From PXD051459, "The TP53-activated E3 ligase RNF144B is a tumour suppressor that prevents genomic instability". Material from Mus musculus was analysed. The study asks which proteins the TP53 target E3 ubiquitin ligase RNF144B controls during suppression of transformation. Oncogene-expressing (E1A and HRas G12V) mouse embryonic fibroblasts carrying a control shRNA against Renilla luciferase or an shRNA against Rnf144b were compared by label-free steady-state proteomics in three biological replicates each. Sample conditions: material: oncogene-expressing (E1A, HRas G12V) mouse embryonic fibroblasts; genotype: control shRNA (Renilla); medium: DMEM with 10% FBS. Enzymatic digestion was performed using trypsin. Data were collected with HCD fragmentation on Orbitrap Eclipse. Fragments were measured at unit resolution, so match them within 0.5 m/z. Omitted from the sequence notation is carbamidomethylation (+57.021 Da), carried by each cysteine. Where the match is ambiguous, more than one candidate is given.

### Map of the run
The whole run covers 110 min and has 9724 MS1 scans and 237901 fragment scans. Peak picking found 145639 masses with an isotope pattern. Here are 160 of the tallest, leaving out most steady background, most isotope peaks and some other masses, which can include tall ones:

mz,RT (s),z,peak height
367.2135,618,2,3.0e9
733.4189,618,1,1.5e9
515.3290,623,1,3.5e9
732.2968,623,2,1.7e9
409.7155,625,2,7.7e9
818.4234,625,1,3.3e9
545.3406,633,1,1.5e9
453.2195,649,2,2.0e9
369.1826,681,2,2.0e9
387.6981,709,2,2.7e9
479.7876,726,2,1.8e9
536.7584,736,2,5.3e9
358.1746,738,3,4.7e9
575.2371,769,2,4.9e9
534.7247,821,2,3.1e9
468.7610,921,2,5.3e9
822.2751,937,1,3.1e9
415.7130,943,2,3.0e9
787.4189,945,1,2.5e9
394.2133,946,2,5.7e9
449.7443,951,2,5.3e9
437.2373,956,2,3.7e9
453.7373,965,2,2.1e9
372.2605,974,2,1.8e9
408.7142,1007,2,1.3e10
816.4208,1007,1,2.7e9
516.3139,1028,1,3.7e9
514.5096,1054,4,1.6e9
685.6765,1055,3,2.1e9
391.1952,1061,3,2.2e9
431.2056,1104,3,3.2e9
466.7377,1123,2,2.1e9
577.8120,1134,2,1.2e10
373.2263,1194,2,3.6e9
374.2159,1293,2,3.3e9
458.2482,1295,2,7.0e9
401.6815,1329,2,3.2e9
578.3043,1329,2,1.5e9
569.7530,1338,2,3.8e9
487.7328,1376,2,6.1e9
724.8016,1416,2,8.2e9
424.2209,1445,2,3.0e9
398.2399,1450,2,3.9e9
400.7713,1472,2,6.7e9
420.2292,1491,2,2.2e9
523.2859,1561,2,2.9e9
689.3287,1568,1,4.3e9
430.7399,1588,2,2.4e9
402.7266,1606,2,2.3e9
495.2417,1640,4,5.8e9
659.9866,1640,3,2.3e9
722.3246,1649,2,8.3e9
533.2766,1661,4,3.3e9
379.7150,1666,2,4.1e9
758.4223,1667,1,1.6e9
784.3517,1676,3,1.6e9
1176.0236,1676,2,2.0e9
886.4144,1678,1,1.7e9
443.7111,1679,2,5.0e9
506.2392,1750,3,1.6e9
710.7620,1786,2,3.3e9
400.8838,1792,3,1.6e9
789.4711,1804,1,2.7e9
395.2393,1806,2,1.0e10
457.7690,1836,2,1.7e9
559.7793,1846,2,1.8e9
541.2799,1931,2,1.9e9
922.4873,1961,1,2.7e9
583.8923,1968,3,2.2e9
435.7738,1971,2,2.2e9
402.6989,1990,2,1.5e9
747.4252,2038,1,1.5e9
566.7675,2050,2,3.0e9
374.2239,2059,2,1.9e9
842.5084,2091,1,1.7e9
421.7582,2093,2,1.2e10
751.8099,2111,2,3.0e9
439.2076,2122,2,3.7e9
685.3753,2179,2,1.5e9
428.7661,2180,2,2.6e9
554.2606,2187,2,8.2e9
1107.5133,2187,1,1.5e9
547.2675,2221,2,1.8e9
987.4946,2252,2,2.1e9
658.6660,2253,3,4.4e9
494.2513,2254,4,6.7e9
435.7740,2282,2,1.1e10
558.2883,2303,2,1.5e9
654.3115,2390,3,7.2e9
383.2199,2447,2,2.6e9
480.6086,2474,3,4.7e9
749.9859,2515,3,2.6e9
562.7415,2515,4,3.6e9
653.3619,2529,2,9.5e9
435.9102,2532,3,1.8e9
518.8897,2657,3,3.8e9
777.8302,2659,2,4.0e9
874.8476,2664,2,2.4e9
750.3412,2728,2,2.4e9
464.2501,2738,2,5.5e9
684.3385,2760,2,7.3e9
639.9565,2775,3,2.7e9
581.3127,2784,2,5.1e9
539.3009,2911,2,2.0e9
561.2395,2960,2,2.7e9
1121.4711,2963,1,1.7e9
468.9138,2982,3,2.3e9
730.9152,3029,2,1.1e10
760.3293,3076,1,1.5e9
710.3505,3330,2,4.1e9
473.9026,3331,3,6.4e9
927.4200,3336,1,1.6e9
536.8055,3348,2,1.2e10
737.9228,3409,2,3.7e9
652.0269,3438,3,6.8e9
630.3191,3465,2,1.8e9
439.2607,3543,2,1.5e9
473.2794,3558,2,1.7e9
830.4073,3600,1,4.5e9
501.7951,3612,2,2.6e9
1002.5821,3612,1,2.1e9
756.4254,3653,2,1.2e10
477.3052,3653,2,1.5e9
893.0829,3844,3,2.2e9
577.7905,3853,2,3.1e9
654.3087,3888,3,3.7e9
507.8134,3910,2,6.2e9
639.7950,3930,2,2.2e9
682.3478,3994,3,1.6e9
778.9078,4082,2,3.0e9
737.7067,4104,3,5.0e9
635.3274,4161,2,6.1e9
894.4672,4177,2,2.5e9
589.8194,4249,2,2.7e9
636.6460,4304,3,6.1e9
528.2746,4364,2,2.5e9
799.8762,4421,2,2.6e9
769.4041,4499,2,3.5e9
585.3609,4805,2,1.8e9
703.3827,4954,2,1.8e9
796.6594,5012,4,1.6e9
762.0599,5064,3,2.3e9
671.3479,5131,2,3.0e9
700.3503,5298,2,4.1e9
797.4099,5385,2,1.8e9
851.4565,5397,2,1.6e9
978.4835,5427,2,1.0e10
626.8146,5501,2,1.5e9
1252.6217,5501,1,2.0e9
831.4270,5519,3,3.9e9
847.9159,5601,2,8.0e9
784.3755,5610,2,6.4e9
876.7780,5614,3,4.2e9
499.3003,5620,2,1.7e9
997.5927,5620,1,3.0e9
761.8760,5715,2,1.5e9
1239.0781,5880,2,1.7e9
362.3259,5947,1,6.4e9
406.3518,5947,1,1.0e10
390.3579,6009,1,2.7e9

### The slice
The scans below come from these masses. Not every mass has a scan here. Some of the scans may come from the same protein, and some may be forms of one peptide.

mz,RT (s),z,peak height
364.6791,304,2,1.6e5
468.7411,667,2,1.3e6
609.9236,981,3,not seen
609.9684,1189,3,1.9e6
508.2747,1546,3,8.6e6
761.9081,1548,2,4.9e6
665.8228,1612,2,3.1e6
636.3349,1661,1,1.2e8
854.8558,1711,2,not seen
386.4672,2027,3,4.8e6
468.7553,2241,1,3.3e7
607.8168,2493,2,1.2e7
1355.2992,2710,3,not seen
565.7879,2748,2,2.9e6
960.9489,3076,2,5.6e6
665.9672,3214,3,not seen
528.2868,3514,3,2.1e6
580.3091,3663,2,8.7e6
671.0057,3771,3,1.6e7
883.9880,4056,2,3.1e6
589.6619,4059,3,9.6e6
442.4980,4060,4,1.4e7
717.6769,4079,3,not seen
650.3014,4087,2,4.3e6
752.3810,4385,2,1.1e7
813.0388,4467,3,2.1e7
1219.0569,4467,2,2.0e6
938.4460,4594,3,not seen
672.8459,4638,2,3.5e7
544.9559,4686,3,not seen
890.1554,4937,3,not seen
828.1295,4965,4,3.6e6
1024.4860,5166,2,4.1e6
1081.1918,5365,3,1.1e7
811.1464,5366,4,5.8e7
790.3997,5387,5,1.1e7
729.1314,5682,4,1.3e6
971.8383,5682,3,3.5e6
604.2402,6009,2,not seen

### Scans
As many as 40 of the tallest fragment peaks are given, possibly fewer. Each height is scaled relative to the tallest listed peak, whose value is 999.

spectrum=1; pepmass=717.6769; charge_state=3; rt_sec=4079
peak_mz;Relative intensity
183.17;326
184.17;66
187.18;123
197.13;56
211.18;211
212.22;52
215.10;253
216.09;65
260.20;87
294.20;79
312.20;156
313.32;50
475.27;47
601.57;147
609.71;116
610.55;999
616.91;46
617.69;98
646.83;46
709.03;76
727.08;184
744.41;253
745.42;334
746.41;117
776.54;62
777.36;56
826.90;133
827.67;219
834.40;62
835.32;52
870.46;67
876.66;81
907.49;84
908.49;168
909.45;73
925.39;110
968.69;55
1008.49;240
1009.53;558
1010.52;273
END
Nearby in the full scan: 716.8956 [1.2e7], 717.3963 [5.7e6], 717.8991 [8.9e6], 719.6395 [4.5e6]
Fragment matches: 260.20 y2 +LK, 870.46 y7, 646.83 y11 2+, 727.08 y12 2+ +C, 776.54 y13 2+ +V, 826.90 y14 2+ +T, 876.66 y15 2+ +V, 925.39 y16 2+ +P, 968.69 y17 2+ +S, 215.10 b2 +VD, 197.13 b2-H2O, 187.18 a2
Sequence: VDSPVTVCGDIHGQFYDLK at M+1
P(correct): 85%
Source protein: Serine/threonine-protein phosphatase 4 catalytic subunit (Ppp4c, P97470)

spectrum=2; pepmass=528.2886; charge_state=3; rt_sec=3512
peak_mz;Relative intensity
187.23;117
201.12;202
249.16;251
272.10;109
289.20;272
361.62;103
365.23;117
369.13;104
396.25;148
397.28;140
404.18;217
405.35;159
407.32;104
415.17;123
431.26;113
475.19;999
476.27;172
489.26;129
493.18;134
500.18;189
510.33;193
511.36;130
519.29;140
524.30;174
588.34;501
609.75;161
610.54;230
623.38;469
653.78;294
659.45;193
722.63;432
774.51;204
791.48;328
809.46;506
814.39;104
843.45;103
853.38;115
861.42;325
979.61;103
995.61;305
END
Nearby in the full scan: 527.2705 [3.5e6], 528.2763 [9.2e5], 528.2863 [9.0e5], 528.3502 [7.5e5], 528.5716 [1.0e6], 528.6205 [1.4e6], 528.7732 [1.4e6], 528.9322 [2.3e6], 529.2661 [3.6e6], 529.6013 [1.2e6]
Fragment matches: 289.20 y3 +GGR, 404.18 y4 +D, 475.19 y5 +A, 588.34 y6 +L, 774.51 y7 +W, 861.42 y8 +S, 431.26 y8 2+, 524.30 b5, 623.38 b6 +V, 722.63 b7 +V, 361.62 b7 2+, 809.46 b8 +S, 995.61 b9 +W, 272.10 y3-NH3, 843.45 y8-H2O, 365.23 b3-NH3, 791.48 b8-H2O, 396.25 b8-H2O 2+, 489.26 b9-H2O 2+, 476.27 y5 isotope
Sequence: RPQAAVVSWLADGGR
P(correct): 99%
Source protein: Glucoside xylosyltransferase 1 (Gxylt1, Q3UHH8)

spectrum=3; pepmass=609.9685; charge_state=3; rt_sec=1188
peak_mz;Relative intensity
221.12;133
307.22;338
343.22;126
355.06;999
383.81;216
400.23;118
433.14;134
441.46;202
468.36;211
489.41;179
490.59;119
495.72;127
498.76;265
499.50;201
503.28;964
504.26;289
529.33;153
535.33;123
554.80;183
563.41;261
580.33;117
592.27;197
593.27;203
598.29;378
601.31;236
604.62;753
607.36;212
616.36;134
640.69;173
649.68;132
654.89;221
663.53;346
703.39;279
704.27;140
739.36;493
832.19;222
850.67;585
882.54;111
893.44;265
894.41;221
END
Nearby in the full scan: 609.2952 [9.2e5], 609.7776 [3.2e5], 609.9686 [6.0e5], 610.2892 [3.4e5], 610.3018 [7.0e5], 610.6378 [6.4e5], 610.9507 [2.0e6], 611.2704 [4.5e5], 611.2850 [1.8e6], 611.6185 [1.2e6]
Fragment matches: 307.22 y2 +CK, 503.28 y4 +PV, 616.36 y5 +L, 703.39 y6 +S, 850.67 y15 2+, 383.81 b7 2+, 441.46 b8 2+ +D, 498.76 b9 2+ +D, 563.41 b10 2+ +E, 663.53 b12 2+ +SL, 504.26 y4 isotope, 704.27 y6 isotope
Sequence: KPRPSEADDESLPVCK
P(correct): 99%
Source protein: Ribonuclease P protein subunit p30 (Rpp30, O88796)

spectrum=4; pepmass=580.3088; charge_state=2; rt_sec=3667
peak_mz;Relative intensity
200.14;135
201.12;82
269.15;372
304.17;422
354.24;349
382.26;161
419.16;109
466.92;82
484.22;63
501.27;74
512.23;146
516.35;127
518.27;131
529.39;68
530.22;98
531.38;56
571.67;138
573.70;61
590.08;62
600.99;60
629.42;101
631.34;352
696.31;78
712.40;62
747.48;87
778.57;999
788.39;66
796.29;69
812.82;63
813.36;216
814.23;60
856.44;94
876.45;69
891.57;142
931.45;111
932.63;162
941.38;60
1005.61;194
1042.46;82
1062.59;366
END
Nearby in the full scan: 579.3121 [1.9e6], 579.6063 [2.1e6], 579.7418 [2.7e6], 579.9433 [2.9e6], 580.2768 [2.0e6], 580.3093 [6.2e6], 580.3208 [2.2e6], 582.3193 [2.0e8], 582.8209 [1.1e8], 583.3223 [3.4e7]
Fragment matches: 304.17 y2 +ER, 419.16 y3 +D, 518.27 y4 +V, 631.34 y5 +L, 778.57 y6 +F, 891.57 y7 +I, 1005.61 y8 +N, 1062.59 y9 +G, 269.15 b3 +PGN, 382.26 b4 +I, 529.39 b5 +F, 856.44 b8 +LVD, 512.23 b5-NH3, 354.24 a4
Sequence: PGNIFLVDER
P(correct): 99%
Source protein: Interferon-induced, double-stranded RNA-activated protein kinase (Eif2ak2, Q03963)

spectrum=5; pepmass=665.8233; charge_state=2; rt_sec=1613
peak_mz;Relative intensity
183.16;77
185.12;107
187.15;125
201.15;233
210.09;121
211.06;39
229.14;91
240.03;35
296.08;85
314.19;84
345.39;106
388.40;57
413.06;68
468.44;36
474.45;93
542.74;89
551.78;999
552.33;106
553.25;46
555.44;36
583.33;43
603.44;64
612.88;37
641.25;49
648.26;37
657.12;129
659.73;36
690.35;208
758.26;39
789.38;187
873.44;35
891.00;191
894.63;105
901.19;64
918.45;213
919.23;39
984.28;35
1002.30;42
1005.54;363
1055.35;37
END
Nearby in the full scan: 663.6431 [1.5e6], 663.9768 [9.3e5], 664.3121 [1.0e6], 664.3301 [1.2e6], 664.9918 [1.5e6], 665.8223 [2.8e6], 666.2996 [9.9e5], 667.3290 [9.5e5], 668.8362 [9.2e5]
Fragment matches: 345.39 y3 +PTK, 474.45 y4 +E, 603.44 y5 +E, 690.35 y6 +S, 789.38 y7 +V, 918.45 y8 +E, 1005.54 y9 +S, 551.78 y10 2+ +P, 229.14 b2 +EV, 413.06 b4 +PS, 641.25 b6 +EV, 542.74 y10-H2O 2+, 201.15 a2, 657.12 precursor-H2O 2+
Sequence: EVPSEVSEEPTK
P(correct): 99%
Source protein: Unconventional prefoldin RPB5 interactor (Uri1, Q3TLD5)

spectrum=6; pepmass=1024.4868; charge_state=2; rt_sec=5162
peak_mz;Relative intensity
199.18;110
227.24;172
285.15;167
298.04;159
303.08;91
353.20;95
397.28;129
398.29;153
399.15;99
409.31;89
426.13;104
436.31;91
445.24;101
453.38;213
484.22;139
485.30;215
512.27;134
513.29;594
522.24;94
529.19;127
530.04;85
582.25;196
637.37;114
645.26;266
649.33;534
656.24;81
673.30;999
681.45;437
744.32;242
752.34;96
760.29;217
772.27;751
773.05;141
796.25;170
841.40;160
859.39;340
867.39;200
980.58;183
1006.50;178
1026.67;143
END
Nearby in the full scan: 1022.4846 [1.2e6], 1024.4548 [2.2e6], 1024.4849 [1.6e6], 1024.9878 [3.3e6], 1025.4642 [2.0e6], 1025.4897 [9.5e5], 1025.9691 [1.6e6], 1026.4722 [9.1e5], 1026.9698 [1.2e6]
Fragment matches: 409.31 y3 +FDK, 522.24 y4 +L, 637.37 y5 +D, 752.34 y6 +D, 867.39 y7 +D, 980.58 y8 +I, 227.24 b2 +LL, 398.29 b4 +GN, 529.19 b5 +M, 512.27 b5-NH3, 199.18 a2, 841.40 a8
Sequence: LLGNMPENAQIDDDLFDK
P(correct): 99%
Source protein: Non-SMC condensin I complex, subunit G (Ncapg, E9PWG6)

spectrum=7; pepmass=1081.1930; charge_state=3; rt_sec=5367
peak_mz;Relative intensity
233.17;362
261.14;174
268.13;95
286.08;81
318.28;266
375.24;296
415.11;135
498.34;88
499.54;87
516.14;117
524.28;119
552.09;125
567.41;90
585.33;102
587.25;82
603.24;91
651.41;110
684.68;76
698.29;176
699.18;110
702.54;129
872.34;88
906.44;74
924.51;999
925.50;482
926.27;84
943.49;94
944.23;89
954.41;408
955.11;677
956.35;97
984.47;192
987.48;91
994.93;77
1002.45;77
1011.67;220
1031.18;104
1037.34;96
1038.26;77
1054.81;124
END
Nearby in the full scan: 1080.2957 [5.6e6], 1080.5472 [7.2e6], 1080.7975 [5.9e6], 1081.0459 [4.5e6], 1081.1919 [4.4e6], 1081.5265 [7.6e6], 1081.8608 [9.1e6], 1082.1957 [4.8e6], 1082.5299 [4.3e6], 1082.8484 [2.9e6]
Fragment matches: 375.24 y3 +SLR, 698.29 y6 +HAD, 924.51 y8 +PE, 1037.34 y9 +I, 954.41 y17 2+, 1054.81 y19 2+ +SL, 994.93 y28 3+, 261.14 b2 +PY, 318.28 b3 +G, 415.11 b4 +P, 516.14 b5 +T, 603.24 b6 +S, 702.54 b7 +V, 872.34 b9 +GL, 987.48 b10 +D, 498.34 b5-H2O, 233.17 a2, 585.33 b6-H2O or y15 3+, 943.49 b18 2+ or y26 3+, 925.50 y8 isotope, 1038.26 y9 isotope
Sequence: PYGPTSVGLDFSLPGMEHVYGIPEHADSLR
P(correct): 99%
Source protein: Neutral alpha-glucosidase AB (Ganab, Q8BHN3)

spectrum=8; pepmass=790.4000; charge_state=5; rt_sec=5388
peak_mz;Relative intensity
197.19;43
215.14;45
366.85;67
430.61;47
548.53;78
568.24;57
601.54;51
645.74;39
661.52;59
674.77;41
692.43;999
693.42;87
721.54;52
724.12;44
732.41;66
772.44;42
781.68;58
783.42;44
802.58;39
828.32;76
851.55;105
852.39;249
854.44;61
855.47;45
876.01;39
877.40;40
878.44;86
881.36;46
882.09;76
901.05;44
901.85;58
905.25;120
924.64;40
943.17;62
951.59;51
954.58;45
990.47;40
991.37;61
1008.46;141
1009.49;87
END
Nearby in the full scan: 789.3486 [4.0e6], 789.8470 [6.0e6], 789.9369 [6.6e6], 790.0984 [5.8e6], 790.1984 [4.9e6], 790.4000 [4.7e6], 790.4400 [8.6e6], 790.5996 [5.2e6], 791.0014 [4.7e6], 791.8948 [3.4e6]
Fragment matches: 601.54 y11 2+, 851.55 y15 2+, 901.05 y16 2+ +V, 905.25 y24 3+, 1008.46 b9, 877.40 b8-H2O, 878.44 b8-NH3, 990.47 b9-H2O, 215.14 a2, 1009.49 b9 isotope
Sequence: ELTGSEDYLLLACDGFFDVVPHHEVTGLVHGHLLR at M+2
P(correct): 90%
Source protein: Protein phosphatase 1F (Ppm1f, Q8CGA0)

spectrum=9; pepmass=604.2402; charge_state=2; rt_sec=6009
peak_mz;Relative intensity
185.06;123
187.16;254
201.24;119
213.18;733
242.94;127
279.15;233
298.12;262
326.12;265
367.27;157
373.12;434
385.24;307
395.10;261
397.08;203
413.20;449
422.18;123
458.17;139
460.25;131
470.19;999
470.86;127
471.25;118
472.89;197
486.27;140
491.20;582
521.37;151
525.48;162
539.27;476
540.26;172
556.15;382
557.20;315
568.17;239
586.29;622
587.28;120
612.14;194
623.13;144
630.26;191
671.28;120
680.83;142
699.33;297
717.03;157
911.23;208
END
Fragment matches: 279.15 y2 +IF, 491.20 y4 +PD, 413.20 b3 +(-17.03)-QDW, 470.19 b4 +G, 395.10 b3-H2O, 539.27 b5-H2O, 911.23 b8-H2O, 385.24 a3, 540.26 b5-H2O isotope
Sequence: (-17.03)-QDWGSCPDIF
P(correct): 99%
Source protein: Oxysterol-binding protein 1 (Osbp, Q3B7Z2)

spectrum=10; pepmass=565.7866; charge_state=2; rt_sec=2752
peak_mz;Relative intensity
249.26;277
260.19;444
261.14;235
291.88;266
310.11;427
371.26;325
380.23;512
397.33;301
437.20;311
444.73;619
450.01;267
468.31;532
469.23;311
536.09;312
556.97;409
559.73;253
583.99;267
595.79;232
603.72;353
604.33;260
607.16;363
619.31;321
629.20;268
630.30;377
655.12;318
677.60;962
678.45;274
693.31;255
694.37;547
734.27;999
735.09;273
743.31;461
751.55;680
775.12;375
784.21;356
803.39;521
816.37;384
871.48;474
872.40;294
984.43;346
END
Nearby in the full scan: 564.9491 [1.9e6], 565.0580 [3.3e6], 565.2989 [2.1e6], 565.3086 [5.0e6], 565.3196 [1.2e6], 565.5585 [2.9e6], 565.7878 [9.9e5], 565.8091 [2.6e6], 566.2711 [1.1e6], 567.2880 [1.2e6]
Fragment matches: 310.11 y2 +YK, 694.37 y6, 751.55 y7 +G, 444.73 y8 2+ +H, 380.23 b3 +(-17.03)-QMH, 437.20 b4 +G, 536.09 b5 +V, 607.16 b6 +A, 984.43 b9 +ITY, 556.97 precursor-H2O 2+
Sequence: (-17.03)-QMHGVAITYK
P(correct): 99%
Source protein: Interferon-induced, double-stranded RNA-activated protein kinase (Eif2ak2, Q03963)

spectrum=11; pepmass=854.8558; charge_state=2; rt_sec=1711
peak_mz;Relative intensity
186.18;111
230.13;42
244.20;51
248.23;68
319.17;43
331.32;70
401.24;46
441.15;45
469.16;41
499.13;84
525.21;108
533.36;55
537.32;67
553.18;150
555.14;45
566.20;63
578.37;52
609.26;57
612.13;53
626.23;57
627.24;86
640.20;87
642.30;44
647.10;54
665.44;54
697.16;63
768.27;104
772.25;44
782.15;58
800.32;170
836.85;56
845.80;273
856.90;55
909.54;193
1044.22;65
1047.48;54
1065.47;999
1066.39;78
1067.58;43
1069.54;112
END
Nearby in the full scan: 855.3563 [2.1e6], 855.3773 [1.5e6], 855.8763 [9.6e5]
Fragment matches: 248.23 y2 +TK, 319.17 y3 +A, 578.37 y6 +STA, 665.44 y7 +S, 909.54 y9 +PF, 1069.54 y10 +C, 553.18 b5, 640.20 b6 +S, 800.32 b7 +C, 230.13 y2-H2O, 525.21 a5, 772.25 a7, 845.80 precursor-H2O 2+
Sequence: (-17.03)-QSCGHSCPFSSTAATK
P(correct): 99%
Source protein: MMS19 nucleotide excision repair protein homolog (Mms19, Q9D071)

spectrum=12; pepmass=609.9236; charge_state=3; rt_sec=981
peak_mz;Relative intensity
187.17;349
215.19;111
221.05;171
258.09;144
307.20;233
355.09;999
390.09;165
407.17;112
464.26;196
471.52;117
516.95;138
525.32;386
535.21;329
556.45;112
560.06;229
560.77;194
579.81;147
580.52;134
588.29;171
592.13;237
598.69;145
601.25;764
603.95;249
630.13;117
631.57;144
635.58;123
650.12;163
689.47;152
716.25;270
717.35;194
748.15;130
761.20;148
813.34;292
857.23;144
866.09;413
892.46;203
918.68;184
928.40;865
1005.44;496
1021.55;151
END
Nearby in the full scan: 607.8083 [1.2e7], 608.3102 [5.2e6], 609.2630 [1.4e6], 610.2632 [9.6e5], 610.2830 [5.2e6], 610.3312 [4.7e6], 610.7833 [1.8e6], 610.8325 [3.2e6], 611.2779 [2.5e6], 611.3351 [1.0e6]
Fragment matches: 307.20 y2 +CK, 635.58 y5 +SLQ, 892.46 y8 +GSL, 1021.55 y9 +E, 579.81 y10 2+ +H, 866.09 y14 2+, 258.09 b2 +PC, 187.17 b3 2+ +D, 761.20 b13 2+, 588.29 b10-H2O 2+, 355.09 b3-H2O or b9-H2O 3+
Sequence: PCDCHHEGSLSLQCK
P(correct): 99%
Source protein: Laminin subunit gamma-1 (Lamc1, P02468)

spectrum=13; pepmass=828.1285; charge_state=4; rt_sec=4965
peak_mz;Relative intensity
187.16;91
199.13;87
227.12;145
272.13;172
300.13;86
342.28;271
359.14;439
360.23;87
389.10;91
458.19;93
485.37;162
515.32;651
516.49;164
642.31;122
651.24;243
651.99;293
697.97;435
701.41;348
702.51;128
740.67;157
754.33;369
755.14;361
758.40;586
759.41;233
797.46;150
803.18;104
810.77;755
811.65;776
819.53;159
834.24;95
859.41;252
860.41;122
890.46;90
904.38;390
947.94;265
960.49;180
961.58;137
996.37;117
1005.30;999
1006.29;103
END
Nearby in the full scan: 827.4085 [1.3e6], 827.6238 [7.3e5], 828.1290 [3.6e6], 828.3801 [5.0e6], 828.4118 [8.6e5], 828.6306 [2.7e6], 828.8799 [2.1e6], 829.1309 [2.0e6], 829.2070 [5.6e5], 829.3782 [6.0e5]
Fragment matches: 272.13 y2 +PR, 359.14 y3 +S, 458.19 y4 +V, 515.32 y5 +G, 701.41 y6 +W, 758.40 y7 +G, 859.41 y8 +T, 960.49 y9 +T, 651.24 y12 2+ +PED, 485.37 b4, 697.97 b12 2+, 754.33 b13 2+ +L, 810.77 b14 2+ +L, 904.38 b15 2+ +W, 1005.30 b17 2+ +SD, 516.49 y5 isotope, 702.51 y6 isotope, 759.41 y7 isotope, 860.41 y8 isotope, 961.58 y9 isotope
Sequence: KQEVPHDGPMCDLLWSDPEDTTGWGVSPR
P(correct): 99%
Source protein: Serine/threonine-protein phosphatase 4 catalytic subunit (Ppp4c, P97470)

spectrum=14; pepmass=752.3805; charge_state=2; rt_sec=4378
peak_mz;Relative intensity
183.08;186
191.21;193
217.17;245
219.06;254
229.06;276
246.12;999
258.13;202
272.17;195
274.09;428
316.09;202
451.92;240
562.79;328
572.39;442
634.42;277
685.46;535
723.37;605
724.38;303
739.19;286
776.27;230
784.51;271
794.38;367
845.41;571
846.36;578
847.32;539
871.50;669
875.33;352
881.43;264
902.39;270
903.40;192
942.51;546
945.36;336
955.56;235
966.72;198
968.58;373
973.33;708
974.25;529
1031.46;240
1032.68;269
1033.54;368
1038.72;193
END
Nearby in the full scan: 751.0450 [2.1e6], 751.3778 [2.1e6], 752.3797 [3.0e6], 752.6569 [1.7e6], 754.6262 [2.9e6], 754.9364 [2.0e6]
Fragment matches: none
Sequence: no confident match

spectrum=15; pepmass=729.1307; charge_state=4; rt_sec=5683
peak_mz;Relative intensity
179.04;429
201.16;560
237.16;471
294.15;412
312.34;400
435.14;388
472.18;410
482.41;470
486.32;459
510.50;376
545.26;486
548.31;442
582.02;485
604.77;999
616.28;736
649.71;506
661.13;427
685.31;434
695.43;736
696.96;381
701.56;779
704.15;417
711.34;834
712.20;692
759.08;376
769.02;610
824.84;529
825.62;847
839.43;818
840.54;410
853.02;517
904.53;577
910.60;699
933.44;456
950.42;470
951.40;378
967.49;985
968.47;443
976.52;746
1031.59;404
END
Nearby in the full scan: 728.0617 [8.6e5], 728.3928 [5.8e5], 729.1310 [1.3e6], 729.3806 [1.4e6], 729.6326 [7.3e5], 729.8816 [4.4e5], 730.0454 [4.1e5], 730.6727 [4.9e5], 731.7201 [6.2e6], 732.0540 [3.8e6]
Fragment matches: 294.15 y2 +FK, 510.50 y4 +SE, 839.43 y7 +TDL, 967.49 y8 +Q, 685.31 b7, 696.96 b14 2+, 840.54 y7 isotope, 968.47 y8 isotope
Sequence: NAPPSFAVAVTHEAISQLLQTDLSEFK
P(correct): 90%
Source protein: Protein phosphatase 1F (Ppm1f, Q8CGA0)

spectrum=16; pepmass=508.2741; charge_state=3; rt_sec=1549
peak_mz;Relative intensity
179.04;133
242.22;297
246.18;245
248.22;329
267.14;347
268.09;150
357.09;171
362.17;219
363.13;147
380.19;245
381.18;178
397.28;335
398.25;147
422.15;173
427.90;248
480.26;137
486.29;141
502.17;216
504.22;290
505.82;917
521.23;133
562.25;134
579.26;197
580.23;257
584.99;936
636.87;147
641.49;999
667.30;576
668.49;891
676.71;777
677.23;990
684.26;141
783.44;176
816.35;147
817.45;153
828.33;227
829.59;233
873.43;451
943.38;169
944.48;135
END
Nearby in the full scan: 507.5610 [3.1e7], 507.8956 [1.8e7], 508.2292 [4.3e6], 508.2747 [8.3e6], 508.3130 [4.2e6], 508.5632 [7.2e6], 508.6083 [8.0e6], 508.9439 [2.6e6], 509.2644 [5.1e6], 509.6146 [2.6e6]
Fragment matches: 246.18 y2 +AR, 816.35 y7, 873.43 y8 +G, 505.82 y9 2+ +H, 584.99 y11 2+ +GT, 641.49 y12 2+ +I, 677.23 y13 2+ +A, 242.22 b3 +GLA
Sequence: GLAIGTHGSNIQQAR
P(correct): 99%
Source protein: RNA-binding protein FXR1 (Fxr1, Q61584)

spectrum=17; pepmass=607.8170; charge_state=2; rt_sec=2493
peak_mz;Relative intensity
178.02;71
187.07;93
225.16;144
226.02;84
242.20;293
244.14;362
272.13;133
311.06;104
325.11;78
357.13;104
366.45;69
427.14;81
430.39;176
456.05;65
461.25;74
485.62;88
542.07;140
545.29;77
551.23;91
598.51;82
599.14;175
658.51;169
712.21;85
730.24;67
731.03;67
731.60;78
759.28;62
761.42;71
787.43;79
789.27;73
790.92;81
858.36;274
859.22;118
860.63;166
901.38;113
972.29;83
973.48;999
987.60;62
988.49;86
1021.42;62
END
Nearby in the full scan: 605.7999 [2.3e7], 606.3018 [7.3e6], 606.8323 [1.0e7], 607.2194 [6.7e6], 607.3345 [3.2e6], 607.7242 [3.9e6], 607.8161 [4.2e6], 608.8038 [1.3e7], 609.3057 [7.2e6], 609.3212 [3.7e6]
Fragment matches: 244.14 y2 +PK, 430.39 y4 +SV, 545.29 y5 +D, 658.51 y6 +L, 787.43 y7 +E, 858.36 y8 +A, 973.48 y9 +D, 551.23 y10 2+ +Q, 242.20 b2 +LQ, 357.13 b3 +D, 325.11 y3-H2O, 225.16 b2-NH3, 599.14 precursor-H2O 2+, 859.22 y8 isotope
Sequence: LQDAELDSVPK
P(correct): 99%
Source protein: Synaptosomal-associated protein 29 (Snap29, Q9ERB0)

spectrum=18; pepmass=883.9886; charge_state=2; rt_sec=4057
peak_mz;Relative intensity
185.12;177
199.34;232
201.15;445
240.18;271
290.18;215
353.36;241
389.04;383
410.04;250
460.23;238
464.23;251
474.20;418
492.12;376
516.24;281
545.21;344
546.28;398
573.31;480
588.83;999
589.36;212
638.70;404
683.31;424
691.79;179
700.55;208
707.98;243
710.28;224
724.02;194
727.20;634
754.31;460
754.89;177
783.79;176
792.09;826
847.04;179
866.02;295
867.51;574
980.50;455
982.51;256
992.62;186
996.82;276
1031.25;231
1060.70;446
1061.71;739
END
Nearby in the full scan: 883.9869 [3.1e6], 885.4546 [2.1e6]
Fragment matches: 546.28 y4, 683.31 y5 +H, 754.31 y6 +A, 867.51 y7 +L, 980.50 y8 +L, 588.83 y10 2+ +PV, 638.70 y11 2+ +V, 710.28 y13 2+ +GS, 792.09 y14 2+ +Y, 185.12 b2 +AL, 492.12 b5 +YGS, 474.20 b5-H2O, 573.31 b6-H2O, 464.23 a5
Sequence: ALYGSVPVLLAHSFHR
P(correct): 99%
Source protein: Neutral alpha-glucosidase AB (Ganab, Q8BHN3)

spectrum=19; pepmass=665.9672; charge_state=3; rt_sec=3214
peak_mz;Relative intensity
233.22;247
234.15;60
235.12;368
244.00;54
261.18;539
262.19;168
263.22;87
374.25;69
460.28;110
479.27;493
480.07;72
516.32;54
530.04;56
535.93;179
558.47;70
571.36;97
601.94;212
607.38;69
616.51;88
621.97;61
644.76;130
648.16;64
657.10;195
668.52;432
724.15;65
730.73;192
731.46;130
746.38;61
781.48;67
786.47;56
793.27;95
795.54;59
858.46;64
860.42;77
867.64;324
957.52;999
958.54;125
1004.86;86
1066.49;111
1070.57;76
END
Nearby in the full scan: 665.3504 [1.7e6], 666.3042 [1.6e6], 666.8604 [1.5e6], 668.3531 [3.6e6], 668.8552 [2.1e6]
Fragment matches: 262.19 y2 +SR, 571.36 y5 +PPD, 668.52 y6 +P, 781.48 y7 +L, 730.73 y13 2+, 795.54 y14 2+ +E, 867.64 y16 2+ +GS, 786.47 y14-H2O 2+, 858.46 y16-H2O 2+, 235.12 a2
Sequence: DFGSEPQMADHLPPPDSR
P(correct): 90%
Source protein: YLP motif-containing protein 1 (Ylpm1, D3YWX2)

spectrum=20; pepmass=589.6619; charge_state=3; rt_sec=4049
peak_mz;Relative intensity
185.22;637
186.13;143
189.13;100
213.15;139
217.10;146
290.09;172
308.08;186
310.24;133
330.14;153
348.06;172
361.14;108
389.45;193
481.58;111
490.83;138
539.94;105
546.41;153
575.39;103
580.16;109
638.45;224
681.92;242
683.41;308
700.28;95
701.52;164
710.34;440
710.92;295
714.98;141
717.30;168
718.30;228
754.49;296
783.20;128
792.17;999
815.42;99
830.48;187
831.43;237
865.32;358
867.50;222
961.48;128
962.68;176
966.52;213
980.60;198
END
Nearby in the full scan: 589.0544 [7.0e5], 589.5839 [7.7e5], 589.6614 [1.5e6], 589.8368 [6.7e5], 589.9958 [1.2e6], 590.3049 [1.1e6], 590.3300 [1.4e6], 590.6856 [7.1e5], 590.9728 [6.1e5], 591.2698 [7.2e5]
Same neutral mass as scan 18, at another charge and at about the same time. Recurring here: that scan's y4, y5, y6, y7, y8, y11 2+, y13 2+ and y14 2+.
Fragment matches: 546.41 y4, 683.41 y5 +H, 754.49 y6 +A, 867.50 y7 +L, 980.60 y8 +L, 490.83 y8 2+, 638.45 y11 2+ +VPV, 681.92 y12 2+ +S, 710.34 y13 2+ +G, 792.17 y14 2+ +Y, 185.22 b2 +AL, 701.52 y13-H2O 2+
Sequence: ALYGSVPVLLAHSFHR
P(correct): 99%
Source protein: Neutral alpha-glucosidase AB (Ganab, Q8BHN3)

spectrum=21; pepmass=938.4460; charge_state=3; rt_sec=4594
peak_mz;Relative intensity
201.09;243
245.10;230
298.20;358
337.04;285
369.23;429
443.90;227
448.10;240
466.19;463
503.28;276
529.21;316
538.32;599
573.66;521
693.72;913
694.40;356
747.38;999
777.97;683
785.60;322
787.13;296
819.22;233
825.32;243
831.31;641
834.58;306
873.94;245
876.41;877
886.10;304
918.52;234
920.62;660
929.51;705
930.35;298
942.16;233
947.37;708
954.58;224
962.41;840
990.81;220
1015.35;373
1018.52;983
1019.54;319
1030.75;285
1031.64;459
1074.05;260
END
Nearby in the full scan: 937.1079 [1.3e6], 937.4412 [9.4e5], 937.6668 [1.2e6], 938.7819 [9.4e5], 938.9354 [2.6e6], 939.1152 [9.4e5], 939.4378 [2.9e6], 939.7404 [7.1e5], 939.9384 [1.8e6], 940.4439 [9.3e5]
Fragment matches: 747.38 y6, 876.41 y7 +E, 947.37 y8 +A, 1018.52 y9 +A, 693.72 y13 2+, 777.97 y15 2+ +PA, 834.58 y16 2+ +L, 831.31 b7, 962.41 b8 +M, 538.32 b9 2+ +L, 1019.54 y9 isotope
Sequence: ATREDEEMLALPAPAEAAAESENLER
P(correct): 90%
Source protein: DNA mismatch repair protein Mlh1 (Mlh1, Q9JK91)

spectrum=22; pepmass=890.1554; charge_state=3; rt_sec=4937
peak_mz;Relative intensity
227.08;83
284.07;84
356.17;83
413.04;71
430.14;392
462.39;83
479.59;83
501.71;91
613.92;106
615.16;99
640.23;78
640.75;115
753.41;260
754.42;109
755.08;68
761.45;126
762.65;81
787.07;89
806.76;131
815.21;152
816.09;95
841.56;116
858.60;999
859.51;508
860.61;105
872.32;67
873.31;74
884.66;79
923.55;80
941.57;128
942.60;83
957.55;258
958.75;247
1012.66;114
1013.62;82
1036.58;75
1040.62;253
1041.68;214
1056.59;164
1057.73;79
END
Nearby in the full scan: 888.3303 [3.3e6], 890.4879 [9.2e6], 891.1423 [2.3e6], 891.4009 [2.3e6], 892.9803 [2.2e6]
Fragment matches: 761.45 y6, 858.60 y7 +P, 430.14 y7 2+, 957.55 y8 +V, 479.59 y8 2+, 1056.59 y9 +V, 815.21 y14 2+, 640.23 b6, 753.41 b7 +I, 941.57 b9 +ST, 1040.62 b10 +V, 227.08 y2-NH3, 923.55 b9-H2O, 1012.66 a10, 806.76 b15 2+ or y14-NH3 2+, 841.56 y7-NH3 or b23 3+, 754.42 b7 isotope, 762.65 y6 isotope, 859.51 y7 isotope, 942.60 b9 isotope, 1057.73 y9 isotope
Sequence: GRAELLISTVGPEECVVPFLTRPK
P(correct): 90%
Source protein: Methionine--tRNA ligase, cytoplasmic (Mars1, Q68FL6)

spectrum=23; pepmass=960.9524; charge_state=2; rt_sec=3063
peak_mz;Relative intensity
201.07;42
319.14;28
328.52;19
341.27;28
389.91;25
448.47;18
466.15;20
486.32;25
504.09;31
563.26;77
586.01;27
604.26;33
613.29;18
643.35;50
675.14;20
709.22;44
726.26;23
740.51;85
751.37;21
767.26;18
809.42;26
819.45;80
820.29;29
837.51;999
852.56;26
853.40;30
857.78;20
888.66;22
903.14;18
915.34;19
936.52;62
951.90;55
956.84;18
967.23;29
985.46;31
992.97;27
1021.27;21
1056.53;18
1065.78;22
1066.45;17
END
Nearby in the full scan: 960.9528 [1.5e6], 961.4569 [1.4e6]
Fragment matches: 643.35 y6, 740.51 y7 +P, 837.51 y8 +P, 936.52 y9 +V, 201.07 b2 +SL, 985.46 b9, 819.45 y8-H2O, 504.09 b5-H2O, 751.37 b7-H2O, 1066.45 b10-H2O, 951.90 precursor-H2O 2+, 820.29 y8-H2O isotope
Sequence: SLYSACSSEVPPGPVDQK
P(correct): 90%
Source protein: BAG family molecular chaperone regulator 2 (Bag2, Q91YN9)

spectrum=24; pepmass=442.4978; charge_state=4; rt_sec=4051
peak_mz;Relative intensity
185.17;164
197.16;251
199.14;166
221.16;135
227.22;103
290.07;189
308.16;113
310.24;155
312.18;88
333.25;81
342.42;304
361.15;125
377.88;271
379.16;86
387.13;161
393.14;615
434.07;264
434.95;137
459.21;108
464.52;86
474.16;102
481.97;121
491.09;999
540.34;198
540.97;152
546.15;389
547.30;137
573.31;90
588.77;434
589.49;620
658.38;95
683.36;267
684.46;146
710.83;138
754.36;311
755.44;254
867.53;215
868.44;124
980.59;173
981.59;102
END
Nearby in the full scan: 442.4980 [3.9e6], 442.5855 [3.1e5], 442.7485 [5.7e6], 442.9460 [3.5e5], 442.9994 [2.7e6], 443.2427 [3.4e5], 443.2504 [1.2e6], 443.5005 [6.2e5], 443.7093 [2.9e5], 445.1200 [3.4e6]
The same neutral mass as scan 18, at another charge and at about the same time. Shared peaks include that scan's b2, y4, y5, y6, y7, y8 and y10 2+.
Fragment matches: 312.18 y2 +HR, 459.21 y3 +F, 546.15 y4 +S, 683.36 y5 +H, 342.42 y5 2+, 754.36 y6 +A, 377.88 y6 2+, 867.53 y7 +L, 980.59 y8 +L, 491.09 y8 2+, 540.34 y9 2+ +V, 588.77 y10 2+ +P, 393.14 y10 3+, 710.83 y13 2+ +GSV, 185.17 b2 +AL, 481.97 y8-H2O 2+, 573.31 b6-H2O, 387.13 b4-H2O or y10-H2O 3+, 474.16 y13 3+ or b5-H2O, 547.30 y4 isotope, 684.46 y5 isotope, 868.44 y7 isotope, 981.59 y8 isotope
Sequence: ALYGSVPVLLAHSFHR
P(correct): 99%
Source protein: Neutral alpha-glucosidase AB (Ganab, Q8BHN3)

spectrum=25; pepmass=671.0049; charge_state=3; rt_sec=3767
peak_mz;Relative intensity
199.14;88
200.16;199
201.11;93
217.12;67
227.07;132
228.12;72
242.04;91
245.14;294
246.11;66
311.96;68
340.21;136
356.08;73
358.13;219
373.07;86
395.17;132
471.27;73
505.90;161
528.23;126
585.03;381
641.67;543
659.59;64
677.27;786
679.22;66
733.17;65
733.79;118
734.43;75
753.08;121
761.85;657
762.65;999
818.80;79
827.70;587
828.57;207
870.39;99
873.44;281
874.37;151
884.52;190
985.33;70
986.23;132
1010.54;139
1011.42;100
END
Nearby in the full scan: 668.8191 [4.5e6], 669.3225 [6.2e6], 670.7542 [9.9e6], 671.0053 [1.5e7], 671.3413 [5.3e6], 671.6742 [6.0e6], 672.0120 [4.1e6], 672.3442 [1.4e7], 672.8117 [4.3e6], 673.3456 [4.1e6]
Against scan 16, the neutral mass is about 488.19 Da heavier. Recurring here: that scan's y8, y9 2+, y11 2+ and y13 2+.
Fragment matches: 873.44 y8, 1010.54 y9 +H, 505.90 y9 2+, 585.03 y11 2+ +GT, 677.27 y13 2+ +AI, 733.79 y14 2+ +L, 761.85 y15 2+ +G, 827.70 y16 2+ +M, 245.14 b2 +ED, 358.13 b3 +L, 753.08 y15-H2O 2+, 227.07 b2-H2O, 340.21 b3-H2O, 471.27 b4-H2O, 528.23 b5-H2O, 217.12 a2, 641.67 y12 2+ or b13 2+, 874.37 y8 isotope, 1011.42 y9 isotope
Sequence: EDLMGLAIGTHGSNIQQAR
P(correct): 99%
Source protein: RNA-binding protein FXR1 (Fxr1, Q61584)

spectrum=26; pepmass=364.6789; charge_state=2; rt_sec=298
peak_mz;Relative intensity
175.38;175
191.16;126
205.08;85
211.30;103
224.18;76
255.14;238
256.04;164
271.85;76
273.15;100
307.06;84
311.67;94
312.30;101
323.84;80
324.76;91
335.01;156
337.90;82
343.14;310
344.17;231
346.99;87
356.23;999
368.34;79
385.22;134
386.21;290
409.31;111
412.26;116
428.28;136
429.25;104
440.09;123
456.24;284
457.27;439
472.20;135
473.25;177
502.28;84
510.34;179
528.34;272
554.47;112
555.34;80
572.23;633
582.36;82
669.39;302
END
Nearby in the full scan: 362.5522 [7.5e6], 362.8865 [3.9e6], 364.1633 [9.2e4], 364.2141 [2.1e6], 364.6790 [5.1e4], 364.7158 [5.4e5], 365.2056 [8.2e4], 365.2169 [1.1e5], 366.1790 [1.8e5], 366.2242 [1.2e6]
Fragment matches: 175.38 y1 +R, 343.14 y3 +AP, 386.21 b4, 457.27 b5 +A, 554.47 b6 +P, 368.34 b4-H2O
Sequence: AGPCAPR
P(correct): 80%
Source protein: Uncharacterized protein (4833418N17Rik, Q8BV35), if the peptide is right

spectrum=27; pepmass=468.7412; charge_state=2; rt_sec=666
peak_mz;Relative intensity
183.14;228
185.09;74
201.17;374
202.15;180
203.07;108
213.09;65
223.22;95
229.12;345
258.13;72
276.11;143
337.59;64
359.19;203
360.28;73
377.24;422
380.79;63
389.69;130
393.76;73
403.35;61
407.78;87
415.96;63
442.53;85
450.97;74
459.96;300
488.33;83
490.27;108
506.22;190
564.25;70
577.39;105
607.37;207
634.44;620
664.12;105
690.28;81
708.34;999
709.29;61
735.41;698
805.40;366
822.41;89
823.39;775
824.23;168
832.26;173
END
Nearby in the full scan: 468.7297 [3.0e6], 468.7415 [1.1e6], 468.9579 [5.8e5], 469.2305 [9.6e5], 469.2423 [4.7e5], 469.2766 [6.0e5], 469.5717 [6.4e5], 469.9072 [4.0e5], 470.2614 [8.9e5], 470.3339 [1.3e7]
Fragment matches: 276.11 y2 +TR, 377.24 y3 +T, 490.27 y4 +L, 577.39 y5 +S, 634.44 y6 +G, 735.41 y7 +T, 822.41 y8 +S, 202.15 b2 +NS, 258.13 y2-H2O, 805.40 y8-NH3, 185.09 b2-NH3, 359.19 y3-H2O or y7-H2O 2+, 459.96 precursor-H2O 2+
Sequence: NSTGSLTTR
P(correct): 99%
Source protein: ATP-dependent translocase ABCB1 (Abcb1b, P06795)

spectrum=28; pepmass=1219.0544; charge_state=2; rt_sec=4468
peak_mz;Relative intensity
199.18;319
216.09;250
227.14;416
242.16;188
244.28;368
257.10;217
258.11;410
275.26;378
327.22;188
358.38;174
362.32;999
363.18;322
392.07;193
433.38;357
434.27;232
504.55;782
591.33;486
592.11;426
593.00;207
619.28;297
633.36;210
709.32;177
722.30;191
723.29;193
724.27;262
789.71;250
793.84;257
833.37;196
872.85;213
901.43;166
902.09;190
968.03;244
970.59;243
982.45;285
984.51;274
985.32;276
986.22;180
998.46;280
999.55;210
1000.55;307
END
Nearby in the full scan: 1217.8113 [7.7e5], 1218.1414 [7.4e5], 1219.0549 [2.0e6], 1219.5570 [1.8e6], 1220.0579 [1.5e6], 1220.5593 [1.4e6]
Fragment matches: 275.26 y2 +QK, 362.32 y3 +S, 433.38 y4 +A, 504.55 y5 +A, 591.33 y6 +S, 722.30 y7 +M, 982.45 y9 +EM, 984.51 y17 2+, 227.14 b2 +IL, 633.36 b5 +QDY, 998.46 b8 +VEH, 257.10 y2-H2O, 199.18 a2, 327.22 a3, 833.37 a7, 970.59 a8, 363.18 y3 isotope, 999.55 b8 isotope
Sequence: ILQDYVEHQVDDEMMSAASQK
P(correct): 99%
Source protein: Asparagine synthetase [glutamine-hydrolyzing] (Asns, Q61024)

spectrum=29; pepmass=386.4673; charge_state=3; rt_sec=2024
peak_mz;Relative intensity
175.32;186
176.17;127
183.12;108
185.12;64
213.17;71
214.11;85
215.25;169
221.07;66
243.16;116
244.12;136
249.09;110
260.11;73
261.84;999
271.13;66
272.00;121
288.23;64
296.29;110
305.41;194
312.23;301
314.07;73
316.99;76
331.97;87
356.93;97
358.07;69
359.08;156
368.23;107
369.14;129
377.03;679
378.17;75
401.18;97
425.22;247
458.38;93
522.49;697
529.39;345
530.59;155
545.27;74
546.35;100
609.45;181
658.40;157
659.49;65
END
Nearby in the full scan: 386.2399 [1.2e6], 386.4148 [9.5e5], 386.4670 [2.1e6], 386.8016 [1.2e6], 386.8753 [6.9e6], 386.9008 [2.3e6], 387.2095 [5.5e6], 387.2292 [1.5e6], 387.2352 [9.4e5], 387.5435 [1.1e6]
Fragment matches: none
Sequence: unidentified

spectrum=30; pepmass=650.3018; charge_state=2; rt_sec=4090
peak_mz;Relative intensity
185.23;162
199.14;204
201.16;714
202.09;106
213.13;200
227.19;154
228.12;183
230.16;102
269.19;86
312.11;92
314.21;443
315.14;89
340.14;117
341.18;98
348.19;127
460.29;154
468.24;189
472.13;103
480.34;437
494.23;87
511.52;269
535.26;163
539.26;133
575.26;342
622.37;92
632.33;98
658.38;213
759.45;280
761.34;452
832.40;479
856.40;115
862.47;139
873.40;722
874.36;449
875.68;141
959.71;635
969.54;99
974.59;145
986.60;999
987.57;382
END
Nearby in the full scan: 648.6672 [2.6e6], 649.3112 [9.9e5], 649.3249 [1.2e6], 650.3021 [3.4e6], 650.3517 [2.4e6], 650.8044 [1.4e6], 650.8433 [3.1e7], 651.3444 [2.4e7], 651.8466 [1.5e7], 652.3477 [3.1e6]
Fragment matches: 460.29 y4, 575.26 y5 +D, 761.34 y6 +W, 832.40 y7 +A, 340.14 b3 +(-17.03)-QEV, 468.24 b4 +Q, 539.26 b5 +A, 213.13 a2, 312.11 a3
Sequence: (-17.03)-QEVQAWDGEVR
P(correct): 99%
Source protein: Ubiquitin carboxyl-terminal hydrolase 5 (Usp5, P56399)

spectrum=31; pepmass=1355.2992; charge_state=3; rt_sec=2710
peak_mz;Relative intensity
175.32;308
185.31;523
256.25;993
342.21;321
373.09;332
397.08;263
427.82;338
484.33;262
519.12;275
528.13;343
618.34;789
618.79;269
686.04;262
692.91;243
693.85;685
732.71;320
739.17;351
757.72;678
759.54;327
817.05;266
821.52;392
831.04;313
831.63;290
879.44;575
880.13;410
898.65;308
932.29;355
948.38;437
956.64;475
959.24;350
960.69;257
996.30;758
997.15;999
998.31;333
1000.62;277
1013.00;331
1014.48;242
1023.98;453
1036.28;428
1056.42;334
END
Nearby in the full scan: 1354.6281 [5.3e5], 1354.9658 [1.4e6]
Fragment matches: 175.32 y1 +R, 519.12 y5, 618.34 y6 +V, 692.91 y13 2+, 185.31 b2 +LA, 256.25 b3 +A, 956.64 b10, 484.33 a6
Sequence: LAAAQGQTSQGPTQDGGALETSPHEDEPRGDEPDVASVSR at M+3
P(correct): 85%
Source protein: Elongation factor-like GTPase 1 (Efl1, Q8C0D5)

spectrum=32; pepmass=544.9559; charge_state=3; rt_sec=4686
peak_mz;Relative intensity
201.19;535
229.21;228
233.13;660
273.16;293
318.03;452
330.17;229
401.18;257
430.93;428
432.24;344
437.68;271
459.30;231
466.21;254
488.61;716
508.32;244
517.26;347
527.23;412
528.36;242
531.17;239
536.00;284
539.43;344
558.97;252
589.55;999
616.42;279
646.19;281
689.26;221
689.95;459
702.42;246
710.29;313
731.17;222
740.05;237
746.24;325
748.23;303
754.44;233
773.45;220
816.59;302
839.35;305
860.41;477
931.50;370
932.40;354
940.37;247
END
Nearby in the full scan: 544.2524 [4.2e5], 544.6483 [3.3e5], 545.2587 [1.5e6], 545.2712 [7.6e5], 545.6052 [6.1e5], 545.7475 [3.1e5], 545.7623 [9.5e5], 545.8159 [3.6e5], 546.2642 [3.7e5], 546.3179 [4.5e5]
Fragment matches: 401.18 y3 +LIR, 201.19 y3 2+, 488.61 y4 +S, 589.55 y5 +T, 702.42 y6 +L, 773.45 y7 +A, 731.17 b6, 860.41 b7 +E, 430.93 b7 2+, 931.50 b8 +A, 466.21 b8 2+, 539.43 precursor-H2O 3+
Sequence: MREWGAEALTSLIR
P(correct): 99%
Source protein: Protein MON2 homolog (Mon2, Q80TL7)

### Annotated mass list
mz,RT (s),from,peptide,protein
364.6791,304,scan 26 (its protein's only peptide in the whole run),AGPCAPR (uncertain),"Uncharacterized protein (Q8BV35), if the peptide is right (rests on one peptide)"
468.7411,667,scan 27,NSTGSLTTR,Abcb1b
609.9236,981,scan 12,PCDCHHEGSLSLQCK,Lamc1
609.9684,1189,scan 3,KPRPSEADDESLPVCK,Rpp30
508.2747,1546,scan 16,GLAIGTHGSNIQQAR,Fxr1
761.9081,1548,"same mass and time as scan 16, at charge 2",GLAIGTHGSNIQQAR,Fxr1
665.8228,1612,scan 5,EVPSEVSEEPTK,Uri1
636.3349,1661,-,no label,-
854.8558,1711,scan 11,(-17.03)-QSCGHSCPFSSTAATK,Mms19
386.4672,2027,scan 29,no label,-
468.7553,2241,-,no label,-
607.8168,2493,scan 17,LQDAELDSVPK,Snap29
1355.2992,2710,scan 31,LAAAQGQTSQGPTQDGGALETSPHEDEPRGDEPDVASVSR at M+3,Efl1
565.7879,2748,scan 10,(-17.03)-QMHGVAITYK,Eif2ak2
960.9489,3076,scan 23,SLYSACSSEVPPGPVDQK,Bag2
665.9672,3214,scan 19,DFGSEPQMADHLPPPDSR,Ylpm1
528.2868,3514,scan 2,RPQAAVVSWLADGGR,Gxylt1
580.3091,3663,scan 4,PGNIFLVDER,Eif2ak2
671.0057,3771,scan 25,EDLMGLAIGTHGSNIQQAR,Fxr1
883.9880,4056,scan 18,ALYGSVPVLLAHSFHR,Ganab
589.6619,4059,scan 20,ALYGSVPVLLAHSFHR,Ganab
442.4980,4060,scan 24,ALYGSVPVLLAHSFHR,Ganab
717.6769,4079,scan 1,VDSPVTVCGDIHGQFYDLK at M+1,Ppp4c
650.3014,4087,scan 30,(-17.03)-QEVQAWDGEVR,Usp5
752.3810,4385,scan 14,no label,-
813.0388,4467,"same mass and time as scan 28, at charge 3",ILQDYVEHQVDDEMMSAASQK,Asns
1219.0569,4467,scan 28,ILQDYVEHQVDDEMMSAASQK,Asns
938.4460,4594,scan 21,ATREDEEMLALPAPAEAAAESENLER,Mlh1
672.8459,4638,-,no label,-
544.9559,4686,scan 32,MREWGAEALTSLIR,Mon2
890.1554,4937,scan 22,GRAELLISTVGPEECVVPFLTRPK,Mars1
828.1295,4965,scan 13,KQEVPHDGPMCDLLWSDPEDTTGWGVSPR,Ppp4c
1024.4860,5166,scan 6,LLGNMPENAQIDDDLFDK,Ncapg
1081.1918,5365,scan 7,PYGPTSVGLDFSLPGMEHVYGIPEHADSLR,Ganab
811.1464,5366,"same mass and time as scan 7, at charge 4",PYGPTSVGLDFSLPGMEHVYGIPEHADSLR,Ganab
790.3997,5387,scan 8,ELTGSEDYLLLACDGFFDVVPHHEVTGLVHGHLLR at M+2,Ppm1f
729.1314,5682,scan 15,NAPPSFAVAVTHEAISQLLQTDLSEFK,Ppm1f
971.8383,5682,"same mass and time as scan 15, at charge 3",NAPPSFAVAVTHEAISQLLQTDLSEFK,Ppm1f
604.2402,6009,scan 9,(-17.03)-QDWGSCPDIF,Osbp

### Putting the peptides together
- Scans 1 and 13: 2 peptides of Serine/threonine-protein phosphatase 4 catalytic subunit (Ppp4c, P97470). These scans cover residues 45-63 and 183-211 of its 307 residues.
- Scans 4 and 10: 2 peptides of Interferon-induced, double-stranded RNA-activated protein kinase (Eif2ak2, Q03963). These scans cover residues 18-27 and 379-388 of its 515 residues.
- Scans 7, 18, 20 and 24: 2 peptides of Neutral alpha-glucosidase AB (Ganab, Q8BHN3). These scans cover residues 238-267 and 294-309 of its 944 residues.
- Scans 8 and 15: 2 peptides of Protein phosphatase 1F (Ppm1f, Q8CGA0). These scans cover residues 69-95 and 344-378 of its 452 residues.
- Scans 16 and 25: 2 peptides of RNA-binding protein FXR1 (Fxr1, Q61584). These scans cover residues 227-245 of its 677 residues.